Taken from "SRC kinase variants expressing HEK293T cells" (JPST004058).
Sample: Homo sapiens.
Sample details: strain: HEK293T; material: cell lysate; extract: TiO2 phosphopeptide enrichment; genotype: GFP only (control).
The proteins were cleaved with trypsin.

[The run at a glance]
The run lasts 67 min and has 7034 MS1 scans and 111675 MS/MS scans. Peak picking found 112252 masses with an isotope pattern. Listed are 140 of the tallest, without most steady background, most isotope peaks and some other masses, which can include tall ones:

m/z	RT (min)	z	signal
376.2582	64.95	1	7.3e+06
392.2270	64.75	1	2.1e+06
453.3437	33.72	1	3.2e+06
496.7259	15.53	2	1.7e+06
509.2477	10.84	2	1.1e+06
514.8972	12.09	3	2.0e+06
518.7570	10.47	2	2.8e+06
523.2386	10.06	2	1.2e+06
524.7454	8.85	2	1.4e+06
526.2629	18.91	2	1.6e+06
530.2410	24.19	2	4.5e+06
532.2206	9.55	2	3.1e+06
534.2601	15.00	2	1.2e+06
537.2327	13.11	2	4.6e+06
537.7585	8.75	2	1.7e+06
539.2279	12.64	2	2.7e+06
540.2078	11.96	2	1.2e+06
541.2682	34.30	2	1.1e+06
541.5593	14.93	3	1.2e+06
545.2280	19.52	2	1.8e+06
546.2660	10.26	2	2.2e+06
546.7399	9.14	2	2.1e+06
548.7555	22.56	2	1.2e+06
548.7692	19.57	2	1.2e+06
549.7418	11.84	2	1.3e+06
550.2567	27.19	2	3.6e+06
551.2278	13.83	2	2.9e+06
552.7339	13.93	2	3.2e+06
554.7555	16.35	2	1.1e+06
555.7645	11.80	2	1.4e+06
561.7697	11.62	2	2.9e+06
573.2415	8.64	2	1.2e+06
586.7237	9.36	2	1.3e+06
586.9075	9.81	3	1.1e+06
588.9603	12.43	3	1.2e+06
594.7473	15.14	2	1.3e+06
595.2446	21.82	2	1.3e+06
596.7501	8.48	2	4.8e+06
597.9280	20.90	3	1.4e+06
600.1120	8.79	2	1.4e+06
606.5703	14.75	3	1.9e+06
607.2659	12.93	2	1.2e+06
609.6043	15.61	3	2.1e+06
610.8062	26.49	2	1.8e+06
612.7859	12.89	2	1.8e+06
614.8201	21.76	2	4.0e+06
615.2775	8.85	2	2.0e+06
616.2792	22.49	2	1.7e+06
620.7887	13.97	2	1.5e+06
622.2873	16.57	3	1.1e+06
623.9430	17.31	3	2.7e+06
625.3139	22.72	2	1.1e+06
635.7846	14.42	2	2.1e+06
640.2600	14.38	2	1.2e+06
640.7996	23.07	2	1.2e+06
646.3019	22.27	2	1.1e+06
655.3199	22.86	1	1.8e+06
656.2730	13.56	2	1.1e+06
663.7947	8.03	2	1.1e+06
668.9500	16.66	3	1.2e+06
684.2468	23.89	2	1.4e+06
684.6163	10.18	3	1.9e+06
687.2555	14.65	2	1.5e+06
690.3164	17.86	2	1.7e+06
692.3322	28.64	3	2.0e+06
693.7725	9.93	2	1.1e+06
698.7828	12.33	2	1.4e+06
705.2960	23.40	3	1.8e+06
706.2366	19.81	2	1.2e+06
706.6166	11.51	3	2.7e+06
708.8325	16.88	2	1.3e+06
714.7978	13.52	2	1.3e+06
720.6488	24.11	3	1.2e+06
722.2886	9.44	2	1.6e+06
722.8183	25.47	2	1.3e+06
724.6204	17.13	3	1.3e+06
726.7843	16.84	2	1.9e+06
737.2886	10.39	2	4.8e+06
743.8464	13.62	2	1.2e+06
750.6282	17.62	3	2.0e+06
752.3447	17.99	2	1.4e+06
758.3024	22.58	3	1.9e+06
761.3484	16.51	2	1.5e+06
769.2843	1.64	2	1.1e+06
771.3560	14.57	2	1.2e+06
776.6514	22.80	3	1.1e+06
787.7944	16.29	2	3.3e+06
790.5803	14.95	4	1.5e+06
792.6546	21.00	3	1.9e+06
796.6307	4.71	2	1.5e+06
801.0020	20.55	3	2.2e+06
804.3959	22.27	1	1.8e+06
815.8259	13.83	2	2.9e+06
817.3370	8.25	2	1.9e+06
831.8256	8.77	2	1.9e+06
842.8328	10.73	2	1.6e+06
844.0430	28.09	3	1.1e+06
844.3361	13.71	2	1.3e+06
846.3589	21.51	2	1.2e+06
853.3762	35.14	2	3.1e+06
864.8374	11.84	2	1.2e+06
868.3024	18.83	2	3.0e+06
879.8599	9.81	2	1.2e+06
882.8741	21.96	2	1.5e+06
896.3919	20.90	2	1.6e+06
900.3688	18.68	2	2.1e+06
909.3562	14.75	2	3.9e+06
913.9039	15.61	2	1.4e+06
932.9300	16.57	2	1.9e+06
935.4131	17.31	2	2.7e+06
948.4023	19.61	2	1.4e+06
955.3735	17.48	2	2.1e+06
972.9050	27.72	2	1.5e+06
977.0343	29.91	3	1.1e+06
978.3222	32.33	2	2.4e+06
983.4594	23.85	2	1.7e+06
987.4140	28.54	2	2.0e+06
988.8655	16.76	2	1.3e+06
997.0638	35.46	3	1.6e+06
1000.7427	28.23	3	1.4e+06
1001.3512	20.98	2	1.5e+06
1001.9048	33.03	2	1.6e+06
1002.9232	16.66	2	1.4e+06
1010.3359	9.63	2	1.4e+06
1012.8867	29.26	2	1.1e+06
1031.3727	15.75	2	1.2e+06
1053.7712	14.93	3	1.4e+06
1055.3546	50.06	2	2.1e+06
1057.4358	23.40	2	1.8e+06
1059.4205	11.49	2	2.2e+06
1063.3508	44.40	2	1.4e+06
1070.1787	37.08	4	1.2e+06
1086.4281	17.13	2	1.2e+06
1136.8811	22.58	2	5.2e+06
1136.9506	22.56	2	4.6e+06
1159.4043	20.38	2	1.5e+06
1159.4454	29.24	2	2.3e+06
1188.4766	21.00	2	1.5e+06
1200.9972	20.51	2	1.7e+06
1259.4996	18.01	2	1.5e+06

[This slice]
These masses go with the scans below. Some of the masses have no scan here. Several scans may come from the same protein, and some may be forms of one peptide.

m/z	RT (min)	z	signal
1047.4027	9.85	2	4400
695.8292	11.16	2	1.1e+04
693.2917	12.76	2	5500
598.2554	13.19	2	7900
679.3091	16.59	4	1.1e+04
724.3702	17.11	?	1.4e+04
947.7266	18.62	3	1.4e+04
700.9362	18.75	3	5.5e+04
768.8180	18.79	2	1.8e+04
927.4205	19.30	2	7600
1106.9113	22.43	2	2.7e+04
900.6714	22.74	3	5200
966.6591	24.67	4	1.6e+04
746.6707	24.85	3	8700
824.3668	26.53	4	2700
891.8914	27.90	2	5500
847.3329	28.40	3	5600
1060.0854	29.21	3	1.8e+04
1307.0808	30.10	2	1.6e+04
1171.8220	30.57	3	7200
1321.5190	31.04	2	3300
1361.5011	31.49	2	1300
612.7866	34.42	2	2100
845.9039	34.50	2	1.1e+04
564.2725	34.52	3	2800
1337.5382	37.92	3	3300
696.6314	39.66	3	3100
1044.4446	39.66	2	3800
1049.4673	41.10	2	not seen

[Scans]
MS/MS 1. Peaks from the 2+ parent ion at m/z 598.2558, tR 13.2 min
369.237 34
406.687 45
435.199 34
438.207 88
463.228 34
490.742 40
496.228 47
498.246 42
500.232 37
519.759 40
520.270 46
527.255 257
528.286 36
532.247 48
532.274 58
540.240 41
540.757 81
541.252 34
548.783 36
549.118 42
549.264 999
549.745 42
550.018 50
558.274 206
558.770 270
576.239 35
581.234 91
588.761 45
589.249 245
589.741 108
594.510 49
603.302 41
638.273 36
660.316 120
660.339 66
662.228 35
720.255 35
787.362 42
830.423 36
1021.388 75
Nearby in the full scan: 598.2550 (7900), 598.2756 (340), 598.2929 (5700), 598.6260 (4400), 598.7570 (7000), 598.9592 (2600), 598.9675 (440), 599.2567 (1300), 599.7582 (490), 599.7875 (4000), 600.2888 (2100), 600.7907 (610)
Likeliest peptide: [Gln->pyro-Glu]-QRTS[Phospho]GSGFHR - medium; alternatively [Gln->pyro-Glu]-QRT[Phospho]SGSGFHR - very low
Positional isomers that this scan does not fully resolve.
From: Pre-mRNA-splicing regulator WTAP (WTAP, Q15007)
Annotation for the leading candidate: 603.302 -> y5 | 660.316 -> y6 | 1021.388 -> b9 | 438.207 -> b4-H3PO4 | 662.228 -> b6-H2O | 549.264 -> prec-H3PO4^2 | 589.249 -> prec-H2O^2 | 589.741 -> prec-NH3^2

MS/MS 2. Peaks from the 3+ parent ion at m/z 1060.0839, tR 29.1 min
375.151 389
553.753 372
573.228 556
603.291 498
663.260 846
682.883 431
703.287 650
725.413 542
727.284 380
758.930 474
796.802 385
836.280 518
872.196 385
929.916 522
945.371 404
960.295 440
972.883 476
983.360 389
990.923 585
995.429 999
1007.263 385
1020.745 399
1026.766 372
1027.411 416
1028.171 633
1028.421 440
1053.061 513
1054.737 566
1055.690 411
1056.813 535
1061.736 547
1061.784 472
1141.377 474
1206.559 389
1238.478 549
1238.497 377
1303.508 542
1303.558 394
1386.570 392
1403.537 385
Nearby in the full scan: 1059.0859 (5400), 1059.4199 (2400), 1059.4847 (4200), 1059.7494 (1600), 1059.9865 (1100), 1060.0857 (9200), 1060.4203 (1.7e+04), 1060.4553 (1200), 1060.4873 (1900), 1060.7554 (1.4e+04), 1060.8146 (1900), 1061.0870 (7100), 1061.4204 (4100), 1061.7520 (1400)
Likeliest peptide: TSADAQEPAS[Phospho]PVVS[Phospho]PQQS[Phospho]PPTS[Phospho]PHTWR - very low
From: RalBP1-associated Eps domain-containing protein 1 (REPS1, Q96D71), if the peptide is right
Annotation: 663.260 -> y10^2 | 727.284 -> y11^2 | 972.883 -> y15^2 | 1238.478 -> y20^2 | 375.151 -> b4 | 703.287 -> b7 | 1027.411 -> prec-H3PO4^3

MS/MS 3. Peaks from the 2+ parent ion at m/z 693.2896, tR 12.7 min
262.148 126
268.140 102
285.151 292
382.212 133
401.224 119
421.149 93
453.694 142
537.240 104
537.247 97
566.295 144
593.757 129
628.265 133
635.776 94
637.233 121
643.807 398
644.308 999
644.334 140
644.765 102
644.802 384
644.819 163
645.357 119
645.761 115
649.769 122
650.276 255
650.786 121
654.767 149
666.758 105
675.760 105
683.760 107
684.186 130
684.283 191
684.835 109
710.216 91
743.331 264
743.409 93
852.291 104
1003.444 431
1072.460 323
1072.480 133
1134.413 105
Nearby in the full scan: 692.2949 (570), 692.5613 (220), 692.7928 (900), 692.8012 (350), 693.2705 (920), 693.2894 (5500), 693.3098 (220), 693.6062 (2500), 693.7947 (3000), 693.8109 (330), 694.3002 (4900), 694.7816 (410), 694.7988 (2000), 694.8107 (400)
Likeliest peptide: SKS[Phospho]PYSGSSYSR - fairly high
From: E3 ubiquitin-protein ligase RBBP6 (RBBP6, Q7Z6E9)
Annotation: 262.148 -> y2 | 743.331 -> y7 | 453.694 -> y8^2 | 1003.444 -> y9 | 649.769 -> y11^2 | 1072.460 -> y10-H3PO4 | 285.151 -> b3-H3PO4 | 382.212 -> b4-H3PO4 | 644.308 -> prec-H3PO4^2 | 684.283 -> prec-H2O^2

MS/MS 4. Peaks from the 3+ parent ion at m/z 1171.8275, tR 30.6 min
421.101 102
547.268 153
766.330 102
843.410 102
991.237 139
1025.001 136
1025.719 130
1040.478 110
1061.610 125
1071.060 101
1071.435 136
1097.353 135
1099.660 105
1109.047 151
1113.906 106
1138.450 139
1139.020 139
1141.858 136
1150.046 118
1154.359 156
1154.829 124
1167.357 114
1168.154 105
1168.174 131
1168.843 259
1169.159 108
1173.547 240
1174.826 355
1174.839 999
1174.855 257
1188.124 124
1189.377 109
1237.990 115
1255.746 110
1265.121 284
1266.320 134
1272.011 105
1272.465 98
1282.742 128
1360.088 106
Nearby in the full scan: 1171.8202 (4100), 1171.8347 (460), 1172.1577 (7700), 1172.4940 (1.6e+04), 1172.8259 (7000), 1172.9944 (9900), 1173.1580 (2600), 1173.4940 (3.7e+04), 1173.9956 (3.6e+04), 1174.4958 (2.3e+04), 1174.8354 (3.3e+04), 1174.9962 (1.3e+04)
Likeliest peptide: GAESENEEES[Phospho]PRQESSGEEIIMGDPAQSPESK - very low; alternatively GAES[Phospho]ENEEESPRQESSGEEIIMGDPAQSPESK - very low; alternatively GAESENEEESPRQES[Phospho]SGEEIIMGDPAQSPESK - very low; alternatively GAESENEEESPRQESS[Phospho]GEEIIMGDPAQSPESK - very low
Positional isomers that this scan does not fully resolve.
From: Zinc finger protein 629 (ZNF629, Q9UEG4), if the peptide is right
Annotation for the leading candidate: 547.268 -> y5 | 843.410 -> y8

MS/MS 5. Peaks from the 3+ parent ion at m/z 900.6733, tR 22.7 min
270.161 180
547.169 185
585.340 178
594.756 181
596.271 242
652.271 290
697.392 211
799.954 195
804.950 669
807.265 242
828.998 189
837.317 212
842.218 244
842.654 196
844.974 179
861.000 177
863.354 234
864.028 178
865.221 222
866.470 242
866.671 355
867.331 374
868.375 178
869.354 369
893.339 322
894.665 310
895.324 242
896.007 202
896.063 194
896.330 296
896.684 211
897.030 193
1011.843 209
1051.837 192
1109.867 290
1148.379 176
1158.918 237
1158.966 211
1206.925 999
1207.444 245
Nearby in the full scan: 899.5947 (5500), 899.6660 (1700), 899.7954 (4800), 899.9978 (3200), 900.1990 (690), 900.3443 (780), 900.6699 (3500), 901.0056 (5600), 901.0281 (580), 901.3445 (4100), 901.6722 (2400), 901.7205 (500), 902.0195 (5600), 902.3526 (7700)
Likeliest peptide: SSLPVT[Phospho]EDEKEEES[Phospho]SEEEDEDK - very low; alternatively SSLPVT[Phospho]EDEKEEESS[Phospho]EEEDEDK - very low; alternatively SSLPVTEDEKEEES[Phospho]S[Phospho]EEEDEDK - very low
Positional isomers that this scan does not fully resolve.
From: AT-rich interactive domain-containing protein 4A (ARID4A, P29374), if the peptide is right
Annotation for the leading candidate: 893.339 -> y7 | 896.330 -> y14^2 | 1206.925 -> y19^2 | 804.950 -> y19^3 | 895.324 -> b15-H2O^2 | 894.665 -> prec-H2O^3

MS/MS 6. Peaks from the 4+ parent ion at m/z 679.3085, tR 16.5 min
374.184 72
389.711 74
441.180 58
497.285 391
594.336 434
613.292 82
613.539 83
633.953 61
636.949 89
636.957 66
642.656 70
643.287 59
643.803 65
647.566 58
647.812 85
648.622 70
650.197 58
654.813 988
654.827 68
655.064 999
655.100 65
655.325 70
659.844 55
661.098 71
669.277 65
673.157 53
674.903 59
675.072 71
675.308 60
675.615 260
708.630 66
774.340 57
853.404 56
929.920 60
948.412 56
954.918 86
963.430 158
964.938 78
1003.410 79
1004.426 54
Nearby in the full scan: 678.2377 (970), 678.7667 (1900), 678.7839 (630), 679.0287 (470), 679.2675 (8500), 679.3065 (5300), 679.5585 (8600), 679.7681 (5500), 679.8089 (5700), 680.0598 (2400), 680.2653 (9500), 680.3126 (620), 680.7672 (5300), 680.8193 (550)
Likeliest peptide: S[Phospho]PSRDKEEEEEERPGTSPPPAPGR - medium; alternatively SPS[Phospho]RDKEEEEEERPGTSPPPAPGR - very low
Positional isomers that this scan does not fully resolve.
From: Very large A-kinase anchor protein (CRYBG3, Q68DQ2)
Annotation for the leading candidate: 497.285 -> y5 | 594.336 -> y6 | 389.711 -> y8^2 | 659.844 -> y13^2 | 853.404 -> y16^2 | 613.292 -> y22^4 | 963.430 -> b17-H3PO4^2 | 1003.410 -> b17-H2O^2 | 654.813 -> prec-H3PO4^4 | 613.539 -> y22^4 isotope | 655.064 -> prec-H3PO4^4 isotope

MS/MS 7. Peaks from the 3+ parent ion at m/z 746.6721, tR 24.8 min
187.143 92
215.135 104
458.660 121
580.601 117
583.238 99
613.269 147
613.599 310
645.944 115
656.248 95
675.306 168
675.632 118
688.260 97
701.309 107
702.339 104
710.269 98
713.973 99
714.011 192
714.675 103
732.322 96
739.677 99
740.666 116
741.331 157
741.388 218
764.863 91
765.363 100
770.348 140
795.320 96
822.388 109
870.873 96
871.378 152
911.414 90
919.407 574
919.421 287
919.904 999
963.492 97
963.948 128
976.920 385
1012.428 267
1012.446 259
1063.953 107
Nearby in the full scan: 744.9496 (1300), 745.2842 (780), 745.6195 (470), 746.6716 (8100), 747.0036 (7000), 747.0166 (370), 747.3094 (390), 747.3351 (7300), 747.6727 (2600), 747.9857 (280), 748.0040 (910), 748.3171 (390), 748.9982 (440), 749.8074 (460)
Likeliest peptide: LTADPGGSSETSS[Phospho]QVLENHTK - very low; alternatively LTADPGGSSETS[Phospho]SQVLENHTK - very low; alternatively LTADPGGSS[Phospho]ETSSQVLENHTK - very low; alternatively LTADPGGSSET[Phospho]SSQVLENHTK - very low
Positional isomers that this scan does not fully resolve.
From: DNA repair protein complementing XP-C cells (XPC, Q01831), if the peptide is right
Annotation for the leading candidate: 741.388 -> y6 | 770.348 -> y13^2 | 870.873 -> y16^2 | 919.407 -> y17^2 | 976.920 -> y18^2 | 1012.428 -> y19^2 | 764.863 -> y14-H3PO4^2 | 187.143 -> a2 | 714.011 -> prec-H3PO4^3 | 740.666 -> prec-H2O^3 | 765.363 -> y14-H3PO4^2 isotope | 871.378 -> y16^2 isotope | 919.904 -> y17^2 isotope

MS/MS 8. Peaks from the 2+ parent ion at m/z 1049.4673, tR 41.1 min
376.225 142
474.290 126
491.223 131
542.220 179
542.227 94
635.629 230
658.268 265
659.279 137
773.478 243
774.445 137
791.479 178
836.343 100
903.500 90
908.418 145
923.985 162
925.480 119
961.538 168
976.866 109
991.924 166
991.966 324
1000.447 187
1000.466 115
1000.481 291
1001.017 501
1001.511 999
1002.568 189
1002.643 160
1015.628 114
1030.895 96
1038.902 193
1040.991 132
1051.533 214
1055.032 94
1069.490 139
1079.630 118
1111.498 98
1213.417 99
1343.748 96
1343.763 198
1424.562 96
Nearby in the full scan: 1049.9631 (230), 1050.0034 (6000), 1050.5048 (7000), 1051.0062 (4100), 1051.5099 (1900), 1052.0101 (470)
Likeliest peptide: S[Phospho]QESQEADEQLVAEVVEK - low; alternatively SQES[Phospho]QEADEQLVAEVVEK - very low
Positional isomers that this scan does not fully resolve.
From: Transforming acidic coiled-coil-containing protein 1 (TACC1, O75410), if the peptide is right
Annotation for the leading candidate: 474.290 -> y4 | 1424.562 -> b12 | 542.220 -> b5-H3PO4 | 1000.481 -> prec-H3PO4^2

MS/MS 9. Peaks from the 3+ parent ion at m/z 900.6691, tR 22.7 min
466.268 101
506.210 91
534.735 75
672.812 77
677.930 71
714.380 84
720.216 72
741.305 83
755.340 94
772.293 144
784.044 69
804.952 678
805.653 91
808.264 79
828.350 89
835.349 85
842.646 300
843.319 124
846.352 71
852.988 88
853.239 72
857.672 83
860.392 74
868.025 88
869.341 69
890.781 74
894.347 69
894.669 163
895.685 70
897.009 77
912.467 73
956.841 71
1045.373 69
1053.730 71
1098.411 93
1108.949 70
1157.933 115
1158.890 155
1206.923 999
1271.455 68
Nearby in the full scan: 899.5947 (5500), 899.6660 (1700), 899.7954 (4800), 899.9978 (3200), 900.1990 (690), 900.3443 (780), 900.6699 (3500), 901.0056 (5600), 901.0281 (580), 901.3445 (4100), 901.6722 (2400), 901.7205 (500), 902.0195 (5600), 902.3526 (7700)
Likeliest peptide: SSLPVTEDEKEEES[Phospho]S[Phospho]EEEDEDK - low
From: AT-rich interactive domain-containing protein 4A (ARID4A, P29374), if the peptide is right
Annotation: 506.210 -> y4 | 1206.923 -> y19^2 | 804.952 -> y19^3 | 842.646 -> y20^3 | 714.380 -> b7 | 672.812 -> b12^2 | 1157.933 -> y19-H3PO4^2 | 466.268 -> b5-H2O | 868.025 -> prec-H3PO4^3 | 894.669 -> prec-H2O^3

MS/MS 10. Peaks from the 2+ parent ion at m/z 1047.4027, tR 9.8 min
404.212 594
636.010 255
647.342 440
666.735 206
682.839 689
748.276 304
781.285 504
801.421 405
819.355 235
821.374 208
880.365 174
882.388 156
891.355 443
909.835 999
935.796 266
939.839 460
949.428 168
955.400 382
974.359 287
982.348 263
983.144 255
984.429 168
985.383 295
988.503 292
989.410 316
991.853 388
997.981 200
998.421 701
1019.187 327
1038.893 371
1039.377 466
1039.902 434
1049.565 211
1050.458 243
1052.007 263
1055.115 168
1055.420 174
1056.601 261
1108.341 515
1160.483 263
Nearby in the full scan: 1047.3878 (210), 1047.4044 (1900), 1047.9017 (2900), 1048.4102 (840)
Likeliest peptide: S[Phospho]KPS[Phospho]SSEEDEGPGDKQEK - very low; alternatively S[Phospho]KPSSS[Phospho]EEDEGPGDKQEK - very low; alternatively S[Phospho]KPSS[Phospho]SEEDEGPGDKQEK - very low; alternatively SKPS[Phospho]S[Phospho]SEEDEGPGDKQEK - very low
Positional isomers that this scan does not fully resolve.
From: DNA repair protein complementing XP-C cells (XPC, Q01831), if the peptide is right
Annotation for the leading candidate: 647.342 -> y5 | 801.421 -> y7 | 909.835 -> b16^2 | 974.359 -> b17^2 | 891.355 -> y16-NH3^2 | 955.400 -> y17-NH3^2 | 998.421 -> prec-H3PO4^2 | 1038.893 -> prec-NH3^2

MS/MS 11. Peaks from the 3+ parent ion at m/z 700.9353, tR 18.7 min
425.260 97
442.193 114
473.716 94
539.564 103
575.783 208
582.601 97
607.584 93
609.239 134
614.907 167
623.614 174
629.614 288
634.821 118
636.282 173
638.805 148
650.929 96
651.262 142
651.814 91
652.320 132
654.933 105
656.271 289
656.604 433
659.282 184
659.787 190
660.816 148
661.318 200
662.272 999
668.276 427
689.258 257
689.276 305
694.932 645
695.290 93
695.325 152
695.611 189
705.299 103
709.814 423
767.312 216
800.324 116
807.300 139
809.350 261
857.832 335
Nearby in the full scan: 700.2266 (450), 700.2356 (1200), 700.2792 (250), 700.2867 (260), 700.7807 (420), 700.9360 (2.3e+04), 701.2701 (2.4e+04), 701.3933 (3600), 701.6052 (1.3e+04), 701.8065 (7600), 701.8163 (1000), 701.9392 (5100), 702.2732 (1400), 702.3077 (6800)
Likeliest peptide: EEQT[Phospho]DTS[Phospho]DGESVTHHIR - medium; alternatively EEQT[Phospho]DTSDGES[Phospho]VTHHIR - very low; alternatively EEQT[Phospho]DTSDGESVT[Phospho]HHIR - very low
Positional isomers that this scan does not fully resolve.
From: Guanine nucleotide-binding protein-like 1 (GNL1, P36915)
Annotation for the leading candidate: 425.260 -> y3 | 575.783 -> y10^2 | 659.282 -> y11^2 | 709.814 -> y12^2 | 767.312 -> y13^2 | 857.832 -> y14^2 | 614.907 -> y15^3 | 660.816 -> y12-H3PO4^2 | 668.276 -> prec-H3PO4^3 | 694.932 -> prec-H2O^3 | 659.787 -> y11^2 isotope | 661.318 -> y12-H3PO4^2 isotope

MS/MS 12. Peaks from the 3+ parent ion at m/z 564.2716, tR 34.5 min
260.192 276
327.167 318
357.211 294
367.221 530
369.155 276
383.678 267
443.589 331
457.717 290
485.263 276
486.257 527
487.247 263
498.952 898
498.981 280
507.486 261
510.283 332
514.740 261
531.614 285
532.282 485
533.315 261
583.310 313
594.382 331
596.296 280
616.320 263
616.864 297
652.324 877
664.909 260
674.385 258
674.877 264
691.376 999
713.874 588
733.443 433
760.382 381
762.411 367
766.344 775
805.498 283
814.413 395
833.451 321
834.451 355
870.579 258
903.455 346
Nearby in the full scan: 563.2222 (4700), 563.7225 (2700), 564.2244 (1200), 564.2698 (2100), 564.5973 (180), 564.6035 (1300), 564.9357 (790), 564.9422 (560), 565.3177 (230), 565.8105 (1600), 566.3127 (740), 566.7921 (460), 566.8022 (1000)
Likeliest peptide: S[Phospho]PPVLGSAAAS[Phospho]PVHLK - high
From: B-cell CLL/lymphoma 9 protein (BCL9, O00512)
Annotation: 760.382 -> y6 | 487.247 -> y9^2 | 713.874 -> y14^2 | 762.411 -> y15^2 | 733.443 -> y7-H3PO4 | 367.221 -> y7-H3PO4^2 | 510.283 -> y11-H3PO4^2 | 533.315 -> b6-H3PO4 | 691.376 -> b8-H3PO4 | 833.451 -> b10-H3PO4 | 531.614 -> prec-H3PO4^3 | 357.211 -> int. VLGS

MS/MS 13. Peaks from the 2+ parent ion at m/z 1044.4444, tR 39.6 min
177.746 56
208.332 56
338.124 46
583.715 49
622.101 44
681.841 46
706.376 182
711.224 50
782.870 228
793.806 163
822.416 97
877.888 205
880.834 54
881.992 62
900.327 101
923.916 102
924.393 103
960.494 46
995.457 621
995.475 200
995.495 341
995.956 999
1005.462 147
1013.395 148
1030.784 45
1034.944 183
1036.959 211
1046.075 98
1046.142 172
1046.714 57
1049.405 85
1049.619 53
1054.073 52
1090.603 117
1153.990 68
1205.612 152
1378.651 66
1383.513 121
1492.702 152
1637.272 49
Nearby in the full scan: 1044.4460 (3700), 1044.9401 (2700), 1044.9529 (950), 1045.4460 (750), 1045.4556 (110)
Likeliest peptide: DEALS[Phospho]DGDDLRDFPSDLK - fairly high
From: DNA repair protein complementing XP-C cells (XPC, Q01831)
Annotation: 706.376 -> y6 | 1090.603 -> y9 | 1205.612 -> y10 | 1492.702 -> y13 | 711.224 -> b6 | 960.494 -> y8-NH3 | 877.888 -> y15-H2O^2 | 900.327 -> b9-H3PO4 | 1013.395 -> b10-H3PO4 | 995.457 -> prec-H3PO4^2 | 995.956 -> prec-H3PO4^2 isotope

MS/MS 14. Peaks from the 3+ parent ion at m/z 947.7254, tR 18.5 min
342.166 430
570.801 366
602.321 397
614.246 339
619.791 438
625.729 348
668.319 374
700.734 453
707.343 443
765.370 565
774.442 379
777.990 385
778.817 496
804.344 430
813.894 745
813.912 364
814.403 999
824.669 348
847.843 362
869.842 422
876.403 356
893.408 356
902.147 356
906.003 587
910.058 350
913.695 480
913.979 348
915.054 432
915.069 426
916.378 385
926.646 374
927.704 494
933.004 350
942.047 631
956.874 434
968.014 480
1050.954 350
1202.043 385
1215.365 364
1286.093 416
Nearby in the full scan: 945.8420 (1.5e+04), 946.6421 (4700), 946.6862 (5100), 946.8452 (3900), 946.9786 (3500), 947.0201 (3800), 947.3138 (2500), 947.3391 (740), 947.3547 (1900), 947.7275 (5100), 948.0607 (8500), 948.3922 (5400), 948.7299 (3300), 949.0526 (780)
Likeliest peptide: S[Phospho]HSGTS[Phospho]PDNTAPPPPPPRPQPS[Phospho]HSR - very low; alternatively S[Phospho]HSGTS[Phospho]PDNTAPPPPPPRPQPSHS[Phospho]R - very low
Positional isomers that this scan does not fully resolve.
From: RalBP1-associated Eps domain-containing protein 1 (REPS1, Q96D71), if the peptide is right
Annotation for the leading candidate: 619.791 -> y10^2 | 668.319 -> y11^2 | 765.370 -> y13^2 | 813.894 -> y14^2 | 1215.365 -> b11 | 570.801 -> y10-H3PO4^2 | 915.069 -> prec-H3PO4^3 | 942.047 -> prec-NH3^3 | 814.403 -> y14^2 isotope

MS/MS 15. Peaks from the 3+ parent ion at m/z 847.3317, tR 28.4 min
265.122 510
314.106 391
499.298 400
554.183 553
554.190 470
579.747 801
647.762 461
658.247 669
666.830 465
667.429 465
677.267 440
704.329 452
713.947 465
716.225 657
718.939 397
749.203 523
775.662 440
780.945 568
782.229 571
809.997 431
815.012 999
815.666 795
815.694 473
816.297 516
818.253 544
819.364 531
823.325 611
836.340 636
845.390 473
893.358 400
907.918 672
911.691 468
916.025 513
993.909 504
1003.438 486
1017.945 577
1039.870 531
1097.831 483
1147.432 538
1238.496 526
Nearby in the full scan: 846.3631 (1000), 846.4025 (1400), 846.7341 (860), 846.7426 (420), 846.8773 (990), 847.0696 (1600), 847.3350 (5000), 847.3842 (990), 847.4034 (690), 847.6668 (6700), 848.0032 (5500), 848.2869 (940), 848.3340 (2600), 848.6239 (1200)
Likeliest peptide: SIS[Phospho]ADSFDQRDPGT[Phospho]PNDDSDIK - very low; alternatively S[Phospho]ISADSFDQRDPGT[Phospho]PNDDSDIK - very low; alternatively SIS[Phospho]ADSFDQRDPGTPNDDS[Phospho]DIK - very low; alternatively S[Phospho]ISADSFDQRDPGTPNDDS[Phospho]DIK - very low
Positional isomers that this scan does not fully resolve.
From: B-cell CLL/lymphoma 9 protein (BCL9, O00512), if the peptide is right
Annotation for the leading candidate: 1238.496 -> y11 | 677.267 -> y12^2 | 993.909 -> y17^2 | 554.183 -> b5 | 1039.870 -> b18^2

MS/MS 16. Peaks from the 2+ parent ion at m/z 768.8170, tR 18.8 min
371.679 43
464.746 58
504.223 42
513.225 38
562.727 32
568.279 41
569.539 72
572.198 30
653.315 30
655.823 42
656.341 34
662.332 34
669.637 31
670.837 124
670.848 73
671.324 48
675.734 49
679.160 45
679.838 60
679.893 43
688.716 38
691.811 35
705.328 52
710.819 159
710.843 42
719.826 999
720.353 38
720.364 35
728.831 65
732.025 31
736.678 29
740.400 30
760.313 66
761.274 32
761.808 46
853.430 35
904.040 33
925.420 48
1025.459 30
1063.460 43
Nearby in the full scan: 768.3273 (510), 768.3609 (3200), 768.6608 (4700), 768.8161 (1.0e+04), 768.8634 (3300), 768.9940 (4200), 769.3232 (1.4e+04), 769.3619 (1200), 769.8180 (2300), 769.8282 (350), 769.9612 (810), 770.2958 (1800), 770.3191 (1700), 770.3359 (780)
Likeliest peptide: GLQDGLRS[Phospho]SS[Phospho]NSR - very low; alternatively GLQDGLRSS[Phospho]S[Phospho]NSR - very low; alternatively GLQDGLRS[Phospho]S[Phospho]SNSR - very low; alternatively GLQDGLRS[Phospho]SSNS[Phospho]R - very low
Positional isomers that this scan does not fully resolve.
From: Guanine nucleotide-binding protein-like 1 (GNL1, P36915), if the peptide is right
Annotation for the leading candidate: 740.400 -> b7 | 1025.459 -> y9-H3PO4 | 513.225 -> y9-H3PO4^2 | 1063.460 -> b10-H3PO4 | 719.826 -> prec-H3PO4^2 | 760.313 -> prec-NH3^2

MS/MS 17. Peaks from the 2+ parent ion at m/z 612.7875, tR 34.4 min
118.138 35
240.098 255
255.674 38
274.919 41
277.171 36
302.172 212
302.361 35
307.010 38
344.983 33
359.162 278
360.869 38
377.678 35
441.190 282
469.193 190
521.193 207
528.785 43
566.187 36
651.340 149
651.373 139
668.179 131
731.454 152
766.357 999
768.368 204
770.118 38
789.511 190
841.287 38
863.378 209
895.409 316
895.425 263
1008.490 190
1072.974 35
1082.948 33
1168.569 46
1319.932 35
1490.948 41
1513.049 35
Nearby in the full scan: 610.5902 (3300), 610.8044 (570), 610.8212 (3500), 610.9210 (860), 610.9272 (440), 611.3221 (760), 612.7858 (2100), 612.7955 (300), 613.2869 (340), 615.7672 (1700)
Likeliest peptide: SELEDFELDK - fairly high
From: Fanconi anemia group I protein (FANCI, Q9NVI1)
Annotation: 651.340 -> y5 | 766.357 -> y6 | 895.409 -> y7 | 1008.490 -> y8 | 441.190 -> b4-H2O | 302.172 -> a3

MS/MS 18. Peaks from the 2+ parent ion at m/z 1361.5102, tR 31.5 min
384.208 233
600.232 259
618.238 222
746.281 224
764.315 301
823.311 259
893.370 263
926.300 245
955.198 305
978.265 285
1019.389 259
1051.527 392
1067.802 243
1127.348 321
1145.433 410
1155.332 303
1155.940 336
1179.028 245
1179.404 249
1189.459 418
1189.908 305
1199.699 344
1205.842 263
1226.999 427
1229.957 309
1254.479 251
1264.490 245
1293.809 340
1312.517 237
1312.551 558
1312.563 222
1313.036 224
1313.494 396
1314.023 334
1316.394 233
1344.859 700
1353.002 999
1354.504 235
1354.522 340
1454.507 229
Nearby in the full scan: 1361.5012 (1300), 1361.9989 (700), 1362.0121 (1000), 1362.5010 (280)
Likeliest peptide: ETDEAAFEPDYNES[Phospho]DSESNVS[Phospho]VK - very low; alternatively ETDEAAFEPDYNES[Phospho]DSES[Phospho]NVSVK - very low; alternatively ETDEAAFEPDYNESDS[Phospho]ESNVS[Phospho]VK - very low; alternatively ETDEAAFEPDYNES[Phospho]DS[Phospho]ESNVSVK - very low
Positional isomers that this scan does not fully resolve.
From: E3 ubiquitin-protein ligase RBBP6 (RBBP6, Q7Z6E9), if the peptide is right
Annotation for the leading candidate: 1454.507 -> y12 | 764.315 -> b7 | 893.370 -> b8 | 1312.517 -> prec-H3PO4^2 | 1353.002 -> prec-NH3^2

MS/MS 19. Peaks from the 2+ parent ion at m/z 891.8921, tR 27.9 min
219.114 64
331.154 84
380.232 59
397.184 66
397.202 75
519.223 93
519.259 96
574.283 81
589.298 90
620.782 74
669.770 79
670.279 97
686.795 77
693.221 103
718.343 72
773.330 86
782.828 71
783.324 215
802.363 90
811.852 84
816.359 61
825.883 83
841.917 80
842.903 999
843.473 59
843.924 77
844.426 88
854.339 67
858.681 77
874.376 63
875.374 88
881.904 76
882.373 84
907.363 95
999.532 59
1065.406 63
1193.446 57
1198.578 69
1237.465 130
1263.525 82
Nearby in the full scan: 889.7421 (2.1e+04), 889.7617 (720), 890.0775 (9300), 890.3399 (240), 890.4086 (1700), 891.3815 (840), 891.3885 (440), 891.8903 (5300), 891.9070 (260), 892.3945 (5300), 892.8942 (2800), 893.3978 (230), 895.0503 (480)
Likeliest peptide: LSIMTSENHLNNS[Phospho]DK - low
From: Fermitin family homolog 2 (FERMT2, Q96AC1), if the peptide is right
Annotation: 907.363 -> y7 | 1237.465 -> y10 | 669.770 -> y11^2 | 620.782 -> y11-H3PO4^2 | 782.828 -> y13-H2O^2 | 783.324 -> y13-NH3^2 | 842.903 -> prec-H3PO4^2

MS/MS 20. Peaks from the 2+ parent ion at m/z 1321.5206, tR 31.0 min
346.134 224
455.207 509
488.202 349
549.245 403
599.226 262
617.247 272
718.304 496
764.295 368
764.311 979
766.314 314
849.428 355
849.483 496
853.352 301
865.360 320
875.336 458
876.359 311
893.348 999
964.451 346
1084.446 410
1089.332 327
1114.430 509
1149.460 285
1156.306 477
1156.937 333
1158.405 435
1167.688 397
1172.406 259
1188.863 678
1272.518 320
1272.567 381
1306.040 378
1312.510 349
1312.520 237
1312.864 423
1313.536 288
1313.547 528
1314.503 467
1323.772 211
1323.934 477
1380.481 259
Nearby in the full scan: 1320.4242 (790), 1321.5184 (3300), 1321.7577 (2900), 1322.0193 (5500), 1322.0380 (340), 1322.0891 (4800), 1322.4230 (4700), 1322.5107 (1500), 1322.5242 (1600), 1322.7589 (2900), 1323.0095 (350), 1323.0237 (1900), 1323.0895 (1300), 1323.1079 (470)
Likeliest peptide: ETDEAAFEPDY[Phospho]NESDSESNVSVK - medium; alternatively ETDEAAFEPDYNES[Phospho]DSESNVSVK - very low
Positional isomers that this scan does not fully resolve.
From: E3 ubiquitin-protein ligase RBBP6 (RBBP6, Q7Z6E9)
Annotation for the leading candidate: 849.428 -> y8 | 964.451 -> y9 | 875.336 -> y15^2 | 1084.446 -> y19^2 | 617.247 -> b6 | 764.311 -> b7 | 893.348 -> b8 | 599.226 -> b6-H2O | 865.360 -> a8 | 1272.518 -> prec-H3PO4^2 | 1312.510 -> prec-H2O^2

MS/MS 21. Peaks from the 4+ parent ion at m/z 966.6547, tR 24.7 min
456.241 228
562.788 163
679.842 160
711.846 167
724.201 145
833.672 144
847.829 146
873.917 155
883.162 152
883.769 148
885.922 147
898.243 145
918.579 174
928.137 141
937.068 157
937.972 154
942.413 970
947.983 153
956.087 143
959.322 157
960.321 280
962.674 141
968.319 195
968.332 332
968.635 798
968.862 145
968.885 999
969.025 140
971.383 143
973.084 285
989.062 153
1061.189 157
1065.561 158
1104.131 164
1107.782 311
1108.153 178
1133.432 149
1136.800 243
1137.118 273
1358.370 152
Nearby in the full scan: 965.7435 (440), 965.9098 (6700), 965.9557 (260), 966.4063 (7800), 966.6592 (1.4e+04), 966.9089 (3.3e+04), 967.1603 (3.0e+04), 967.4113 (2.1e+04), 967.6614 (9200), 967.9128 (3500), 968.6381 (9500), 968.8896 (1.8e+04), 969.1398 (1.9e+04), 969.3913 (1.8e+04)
Likeliest peptide: VGVEASEET[Phospho]PQTSSSSARPGTPSDHQSQEAS[Phospho]QFER - very low; alternatively VGVEAS[Phospho]EETPQTSSSSARPGTPSDHQSQEAS[Phospho]QFER - very low; alternatively VGVEASEETPQTSSSSARPGT[Phospho]PSDHQSQEAS[Phospho]QFER - very low
Positional isomers that this scan does not fully resolve.
From: GRB10-interacting GYF protein 2 (GIGYF2, Q6Y7W6), if the peptide is right
Annotation for the leading candidate: 1107.782 -> y29^3 | 1136.800 -> y30^3 | 456.241 -> b5 | 942.413 -> b18^2

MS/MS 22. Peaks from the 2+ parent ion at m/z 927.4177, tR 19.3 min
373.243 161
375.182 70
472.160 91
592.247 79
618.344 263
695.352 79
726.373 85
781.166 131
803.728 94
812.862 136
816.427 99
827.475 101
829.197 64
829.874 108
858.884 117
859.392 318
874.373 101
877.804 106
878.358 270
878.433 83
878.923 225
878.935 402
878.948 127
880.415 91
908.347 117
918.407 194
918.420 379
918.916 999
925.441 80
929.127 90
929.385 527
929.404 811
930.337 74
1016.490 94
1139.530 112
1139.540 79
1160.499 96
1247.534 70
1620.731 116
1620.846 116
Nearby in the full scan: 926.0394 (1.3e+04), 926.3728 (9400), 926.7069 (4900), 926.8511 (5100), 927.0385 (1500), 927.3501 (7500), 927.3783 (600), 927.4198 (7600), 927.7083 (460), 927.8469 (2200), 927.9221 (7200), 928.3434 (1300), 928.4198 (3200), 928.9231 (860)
Likeliest peptide: HPASLTSSGSSGS[Phospho]PSSSIK - medium; alternatively HPASLTSSGSS[Phospho]GSPSSSIK - very low
Positional isomers that this scan does not fully resolve.
From: Protein TANC1 (TANC1, Q9C0D5)
Annotation for the leading candidate: 618.344 -> y6 | 929.404 -> y9 | 1160.499 -> y12 | 1247.534 -> y13 | 858.884 -> y18^2 | 925.441 -> b10 | 375.182 -> b4-H2O | 878.433 -> prec-H3PO4^2 | 918.407 -> prec-H2O^2 | 918.916 -> prec-NH3^2

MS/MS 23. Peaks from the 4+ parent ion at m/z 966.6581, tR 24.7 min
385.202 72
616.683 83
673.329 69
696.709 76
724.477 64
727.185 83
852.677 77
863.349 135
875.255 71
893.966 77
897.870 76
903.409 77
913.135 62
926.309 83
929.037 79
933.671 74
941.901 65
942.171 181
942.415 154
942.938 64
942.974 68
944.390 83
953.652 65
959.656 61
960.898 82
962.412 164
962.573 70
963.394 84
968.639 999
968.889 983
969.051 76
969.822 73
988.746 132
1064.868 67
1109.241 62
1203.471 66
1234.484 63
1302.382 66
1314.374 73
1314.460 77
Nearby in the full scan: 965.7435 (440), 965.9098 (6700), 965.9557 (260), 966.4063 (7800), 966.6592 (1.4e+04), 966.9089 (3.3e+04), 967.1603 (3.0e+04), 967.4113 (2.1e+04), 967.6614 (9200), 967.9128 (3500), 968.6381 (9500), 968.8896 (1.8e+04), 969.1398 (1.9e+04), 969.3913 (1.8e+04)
Likeliest peptide: VGVEASEET[Phospho]PQTSSSSARPGTPSDHQSQEAS[Phospho]QFER - very low; alternatively VGVEAS[Phospho]EETPQTSSSSARPGTPSDHQSQEAS[Phospho]QFER - very low
Positional isomers that this scan does not fully resolve.
From: GRB10-interacting GYF protein 2 (GIGYF2, Q6Y7W6), if the peptide is right
Annotation for the leading candidate: 863.349 -> y14^2 | 1203.471 -> y32^3 | 385.202 -> b4 | 942.415 -> b18^2 | 941.901 -> y17-H3PO4^2 | 942.171 -> prec-H3PO4^4 | 962.412 -> prec-NH3^4

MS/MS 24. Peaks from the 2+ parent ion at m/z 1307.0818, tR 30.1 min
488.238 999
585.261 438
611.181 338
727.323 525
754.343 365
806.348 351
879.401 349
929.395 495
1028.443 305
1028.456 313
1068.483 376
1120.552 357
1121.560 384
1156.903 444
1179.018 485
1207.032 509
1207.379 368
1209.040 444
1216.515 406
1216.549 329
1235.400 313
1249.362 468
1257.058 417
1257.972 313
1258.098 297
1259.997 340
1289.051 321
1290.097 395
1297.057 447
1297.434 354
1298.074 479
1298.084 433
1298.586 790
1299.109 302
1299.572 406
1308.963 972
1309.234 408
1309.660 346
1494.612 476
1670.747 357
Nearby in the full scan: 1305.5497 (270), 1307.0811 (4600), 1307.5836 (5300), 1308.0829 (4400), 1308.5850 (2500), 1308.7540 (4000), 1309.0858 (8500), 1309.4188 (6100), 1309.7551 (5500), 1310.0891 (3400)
Likeliest peptide: VTGTEGSSSTLVDYTSTSSTGGS[Phospho]PVR - very low; alternatively VTGTEGSSSTLVDYTSTSS[Phospho]TGGSPVR - very low; alternatively VTGTEGSSSTLVDYTSTSST[Phospho]GGSPVR - very low
Positional isomers that this scan does not fully resolve.
From: E3 ubiquitin-protein ligase RBBP6 (RBBP6, Q7Z6E9), if the peptide is right
Annotation for the leading candidate: 1028.443 -> y10 | 1216.515 -> y12 | 1494.612 -> y14 | 1207.032 -> y24^2 | 488.238 -> b5 | 806.348 -> b9 | 1216.549 -> b13-H2O | 1258.098 -> prec-H3PO4^2 | 1298.074 -> prec-H2O^2 | 1298.586 -> prec-NH3^2

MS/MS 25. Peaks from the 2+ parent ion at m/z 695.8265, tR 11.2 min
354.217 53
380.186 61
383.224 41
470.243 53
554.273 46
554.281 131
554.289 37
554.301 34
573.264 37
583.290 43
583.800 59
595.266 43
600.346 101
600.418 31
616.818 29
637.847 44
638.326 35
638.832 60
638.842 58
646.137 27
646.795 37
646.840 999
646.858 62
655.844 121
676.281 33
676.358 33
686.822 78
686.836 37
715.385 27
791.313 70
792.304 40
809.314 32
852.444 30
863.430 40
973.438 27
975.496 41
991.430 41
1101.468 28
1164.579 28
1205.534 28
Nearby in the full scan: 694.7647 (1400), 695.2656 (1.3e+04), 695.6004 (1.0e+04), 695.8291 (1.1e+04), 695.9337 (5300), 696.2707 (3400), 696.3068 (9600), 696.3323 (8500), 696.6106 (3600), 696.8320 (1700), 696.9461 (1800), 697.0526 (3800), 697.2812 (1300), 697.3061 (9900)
Likeliest peptide: KGS[Phospho]VSHDTVQPR - medium; alternatively KGSVS[Phospho]HDTVQPR - very low
Positional isomers that this scan does not fully resolve.
From: RalBP1-associated Eps domain-containing protein 1 (REPS1, Q96D71)
Annotation for the leading candidate: 600.346 -> y5 | 715.385 -> y6 | 852.444 -> y7 | 470.243 -> y8^2 | 1205.534 -> y10 | 676.281 -> b6 | 791.313 -> b7 | 991.430 -> b9 | 554.281 -> y10-H3PO4^2 | 1164.579 -> y11-H3PO4 | 354.217 -> b4-H3PO4 | 973.438 -> b9-H2O | 1101.468 -> b10-H2O | 646.840 -> prec-H3PO4^2 | 686.822 -> prec-H2O^2

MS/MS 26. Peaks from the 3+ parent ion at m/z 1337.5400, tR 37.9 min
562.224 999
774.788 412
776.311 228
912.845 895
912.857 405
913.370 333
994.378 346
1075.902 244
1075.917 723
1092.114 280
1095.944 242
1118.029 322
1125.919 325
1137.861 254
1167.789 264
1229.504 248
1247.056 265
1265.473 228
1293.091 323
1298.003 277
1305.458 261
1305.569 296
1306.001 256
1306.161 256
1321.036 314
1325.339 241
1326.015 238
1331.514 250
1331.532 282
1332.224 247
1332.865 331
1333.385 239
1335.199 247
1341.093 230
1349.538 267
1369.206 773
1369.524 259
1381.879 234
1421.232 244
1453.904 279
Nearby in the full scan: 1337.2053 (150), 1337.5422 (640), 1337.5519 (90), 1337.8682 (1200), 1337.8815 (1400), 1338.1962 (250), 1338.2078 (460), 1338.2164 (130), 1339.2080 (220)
Likeliest peptide: none found

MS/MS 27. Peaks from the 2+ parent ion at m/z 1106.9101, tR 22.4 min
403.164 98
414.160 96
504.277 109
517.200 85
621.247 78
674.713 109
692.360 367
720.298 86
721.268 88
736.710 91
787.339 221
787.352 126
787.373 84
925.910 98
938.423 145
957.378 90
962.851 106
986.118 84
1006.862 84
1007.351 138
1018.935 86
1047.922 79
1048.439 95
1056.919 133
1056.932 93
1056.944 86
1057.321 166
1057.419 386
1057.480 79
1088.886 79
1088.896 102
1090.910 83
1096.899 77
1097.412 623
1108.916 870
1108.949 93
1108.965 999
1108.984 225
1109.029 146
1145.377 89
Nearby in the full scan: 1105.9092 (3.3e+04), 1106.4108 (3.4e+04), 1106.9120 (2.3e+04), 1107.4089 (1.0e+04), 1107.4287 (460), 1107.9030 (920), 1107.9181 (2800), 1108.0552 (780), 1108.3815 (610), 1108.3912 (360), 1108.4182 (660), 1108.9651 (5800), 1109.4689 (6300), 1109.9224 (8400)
Likeliest peptide: EDGEDENEEGTAS[Phospho]EHGGQNK with an M+1 precursor - low; alternatively EDGEDENEEGT[Phospho]ASEHGGQNK with an M+1 precursor - very low
Positional isomers that this scan does not fully resolve.
From: Fanconi anemia group I protein (FANCI, Q9NVI1), if the peptide is right
Annotation for the leading candidate: 720.298 -> y14-H3PO4^2 | 1057.419 -> prec-H3PO4^2 | 1097.412 -> prec-H2O^2

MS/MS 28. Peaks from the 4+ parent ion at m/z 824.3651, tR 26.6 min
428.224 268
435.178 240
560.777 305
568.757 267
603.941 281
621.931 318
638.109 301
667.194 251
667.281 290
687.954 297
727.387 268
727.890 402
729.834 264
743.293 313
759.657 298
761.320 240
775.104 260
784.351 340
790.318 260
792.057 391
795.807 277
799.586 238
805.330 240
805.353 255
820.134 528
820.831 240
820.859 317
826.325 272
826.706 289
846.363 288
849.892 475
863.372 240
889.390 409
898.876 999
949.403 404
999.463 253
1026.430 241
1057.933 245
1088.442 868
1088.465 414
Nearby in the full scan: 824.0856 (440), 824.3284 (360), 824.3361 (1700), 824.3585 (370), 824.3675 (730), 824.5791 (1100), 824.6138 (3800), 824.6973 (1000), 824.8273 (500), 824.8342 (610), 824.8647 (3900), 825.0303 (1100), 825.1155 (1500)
Likeliest peptide: VTGTEGSSSTLVDYTSTSSTGGS[Phospho]PVRKS[Phospho]EEK - low
From: E3 ubiquitin-protein ligase RBBP6 (RBBP6, Q7Z6E9), if the peptide is right
Annotation: 667.281 -> y11^2 | 761.320 -> y13^2 | 898.876 -> y16^2 | 949.403 -> y17^2 | 1088.442 -> y19^2 | 849.892 -> y16-H3PO4^2 | 889.390 -> b10-H2O

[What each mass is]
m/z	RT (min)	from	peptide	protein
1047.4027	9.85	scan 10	S[Phospho]KPS[Phospho]SSEEDEGPGDKQEK (only a guess)	XPC, if the peptide is right
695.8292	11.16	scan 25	KGS[Phospho]VSHDTVQPR (site uncertain)	REPS1
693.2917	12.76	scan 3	SKS[Phospho]PYSGSSYSR	RBBP6
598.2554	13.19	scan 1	[Gln->pyro-Glu]-QRTS[Phospho]GSGFHR (site uncertain)	WTAP
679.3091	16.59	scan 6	S[Phospho]PSRDKEEEEEERPGTSPPPAPGR (site uncertain)	CRYBG3
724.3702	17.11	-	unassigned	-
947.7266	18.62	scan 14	S[Phospho]HSGTS[Phospho]PDNTAPPPPPPRPQPS[Phospho]HSR (only a guess)	REPS1, if the peptide is right
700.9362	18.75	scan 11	EEQT[Phospho]DTS[Phospho]DGESVTHHIR (site uncertain)	GNL1
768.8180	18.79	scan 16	GLQDGLRS[Phospho]SS[Phospho]NSR (only a guess)	GNL1, if the peptide is right
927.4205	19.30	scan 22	HPASLTSSGSSGS[Phospho]PSSSIK (site uncertain)	TANC1
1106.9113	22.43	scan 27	EDGEDENEEGTAS[Phospho]EHGGQNK with an M+1 precursor (uncertain)	FANCI, if the peptide is right
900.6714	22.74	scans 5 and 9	SSLPVTEDEKEEES[Phospho]S[Phospho]EEEDEDK (uncertain)	ARID4A, if the peptide is right
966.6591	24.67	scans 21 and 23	VGVEASEET[Phospho]PQTSSSSARPGTPSDHQSQEAS[Phospho]QFER (only a guess)	GIGYF2, if the peptide is right
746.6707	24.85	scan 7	LTADPGGSSETSS[Phospho]QVLENHTK (only a guess)	XPC, if the peptide is right
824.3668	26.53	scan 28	VTGTEGSSSTLVDYTSTSSTGGS[Phospho]PVRKS[Phospho]EEK (only a guess)	RBBP6, if the peptide is right
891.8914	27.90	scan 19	LSIMTSENHLNNS[Phospho]DK (uncertain)	FERMT2, if the peptide is right
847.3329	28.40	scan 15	SIS[Phospho]ADSFDQRDPGT[Phospho]PNDDSDIK (only a guess)	BCL9, if the peptide is right
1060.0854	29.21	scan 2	TSADAQEPAS[Phospho]PVVS[Phospho]PQQS[Phospho]PPTS[Phospho]PHTWR (only a guess)	REPS1, if the peptide is right
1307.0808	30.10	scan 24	VTGTEGSSSTLVDYTSTSSTGGS[Phospho]PVR (only a guess)	RBBP6, if the peptide is right
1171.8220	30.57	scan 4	GAESENEEES[Phospho]PRQESSGEEIIMGDPAQSPESK (only a guess)	ZNF629, if the peptide is right
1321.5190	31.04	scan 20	ETDEAAFEPDY[Phospho]NESDSESNVSVK (site uncertain)	RBBP6
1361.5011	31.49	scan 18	ETDEAAFEPDYNES[Phospho]DSESNVS[Phospho]VK (only a guess)	RBBP6, if the peptide is right
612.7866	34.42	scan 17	SELEDFELDK	FANCI
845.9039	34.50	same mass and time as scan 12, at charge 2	S[Phospho]PPVLGSAAAS[Phospho]PVHLK	BCL9
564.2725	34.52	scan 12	S[Phospho]PPVLGSAAAS[Phospho]PVHLK	BCL9
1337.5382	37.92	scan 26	unassigned	-
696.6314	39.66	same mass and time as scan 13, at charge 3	DEALS[Phospho]DGDDLRDFPSDLK	XPC
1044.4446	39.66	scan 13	DEALS[Phospho]DGDDLRDFPSDLK	XPC
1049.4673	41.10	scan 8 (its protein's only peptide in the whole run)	S[Phospho]QESQEADEQLVAEVVEK (only a guess)	TACC1, if the peptide is right (rests on one peptide)

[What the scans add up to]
- Scans 3 and 20: 2 peptides of E3 ubiquitin-protein ligase RBBP6 (RBBP6, Q7Z6E9). These scans cover residues 686-697 and 1631-1653 of its 1792 residues. Scans 18, 24 and 28 may belong here too.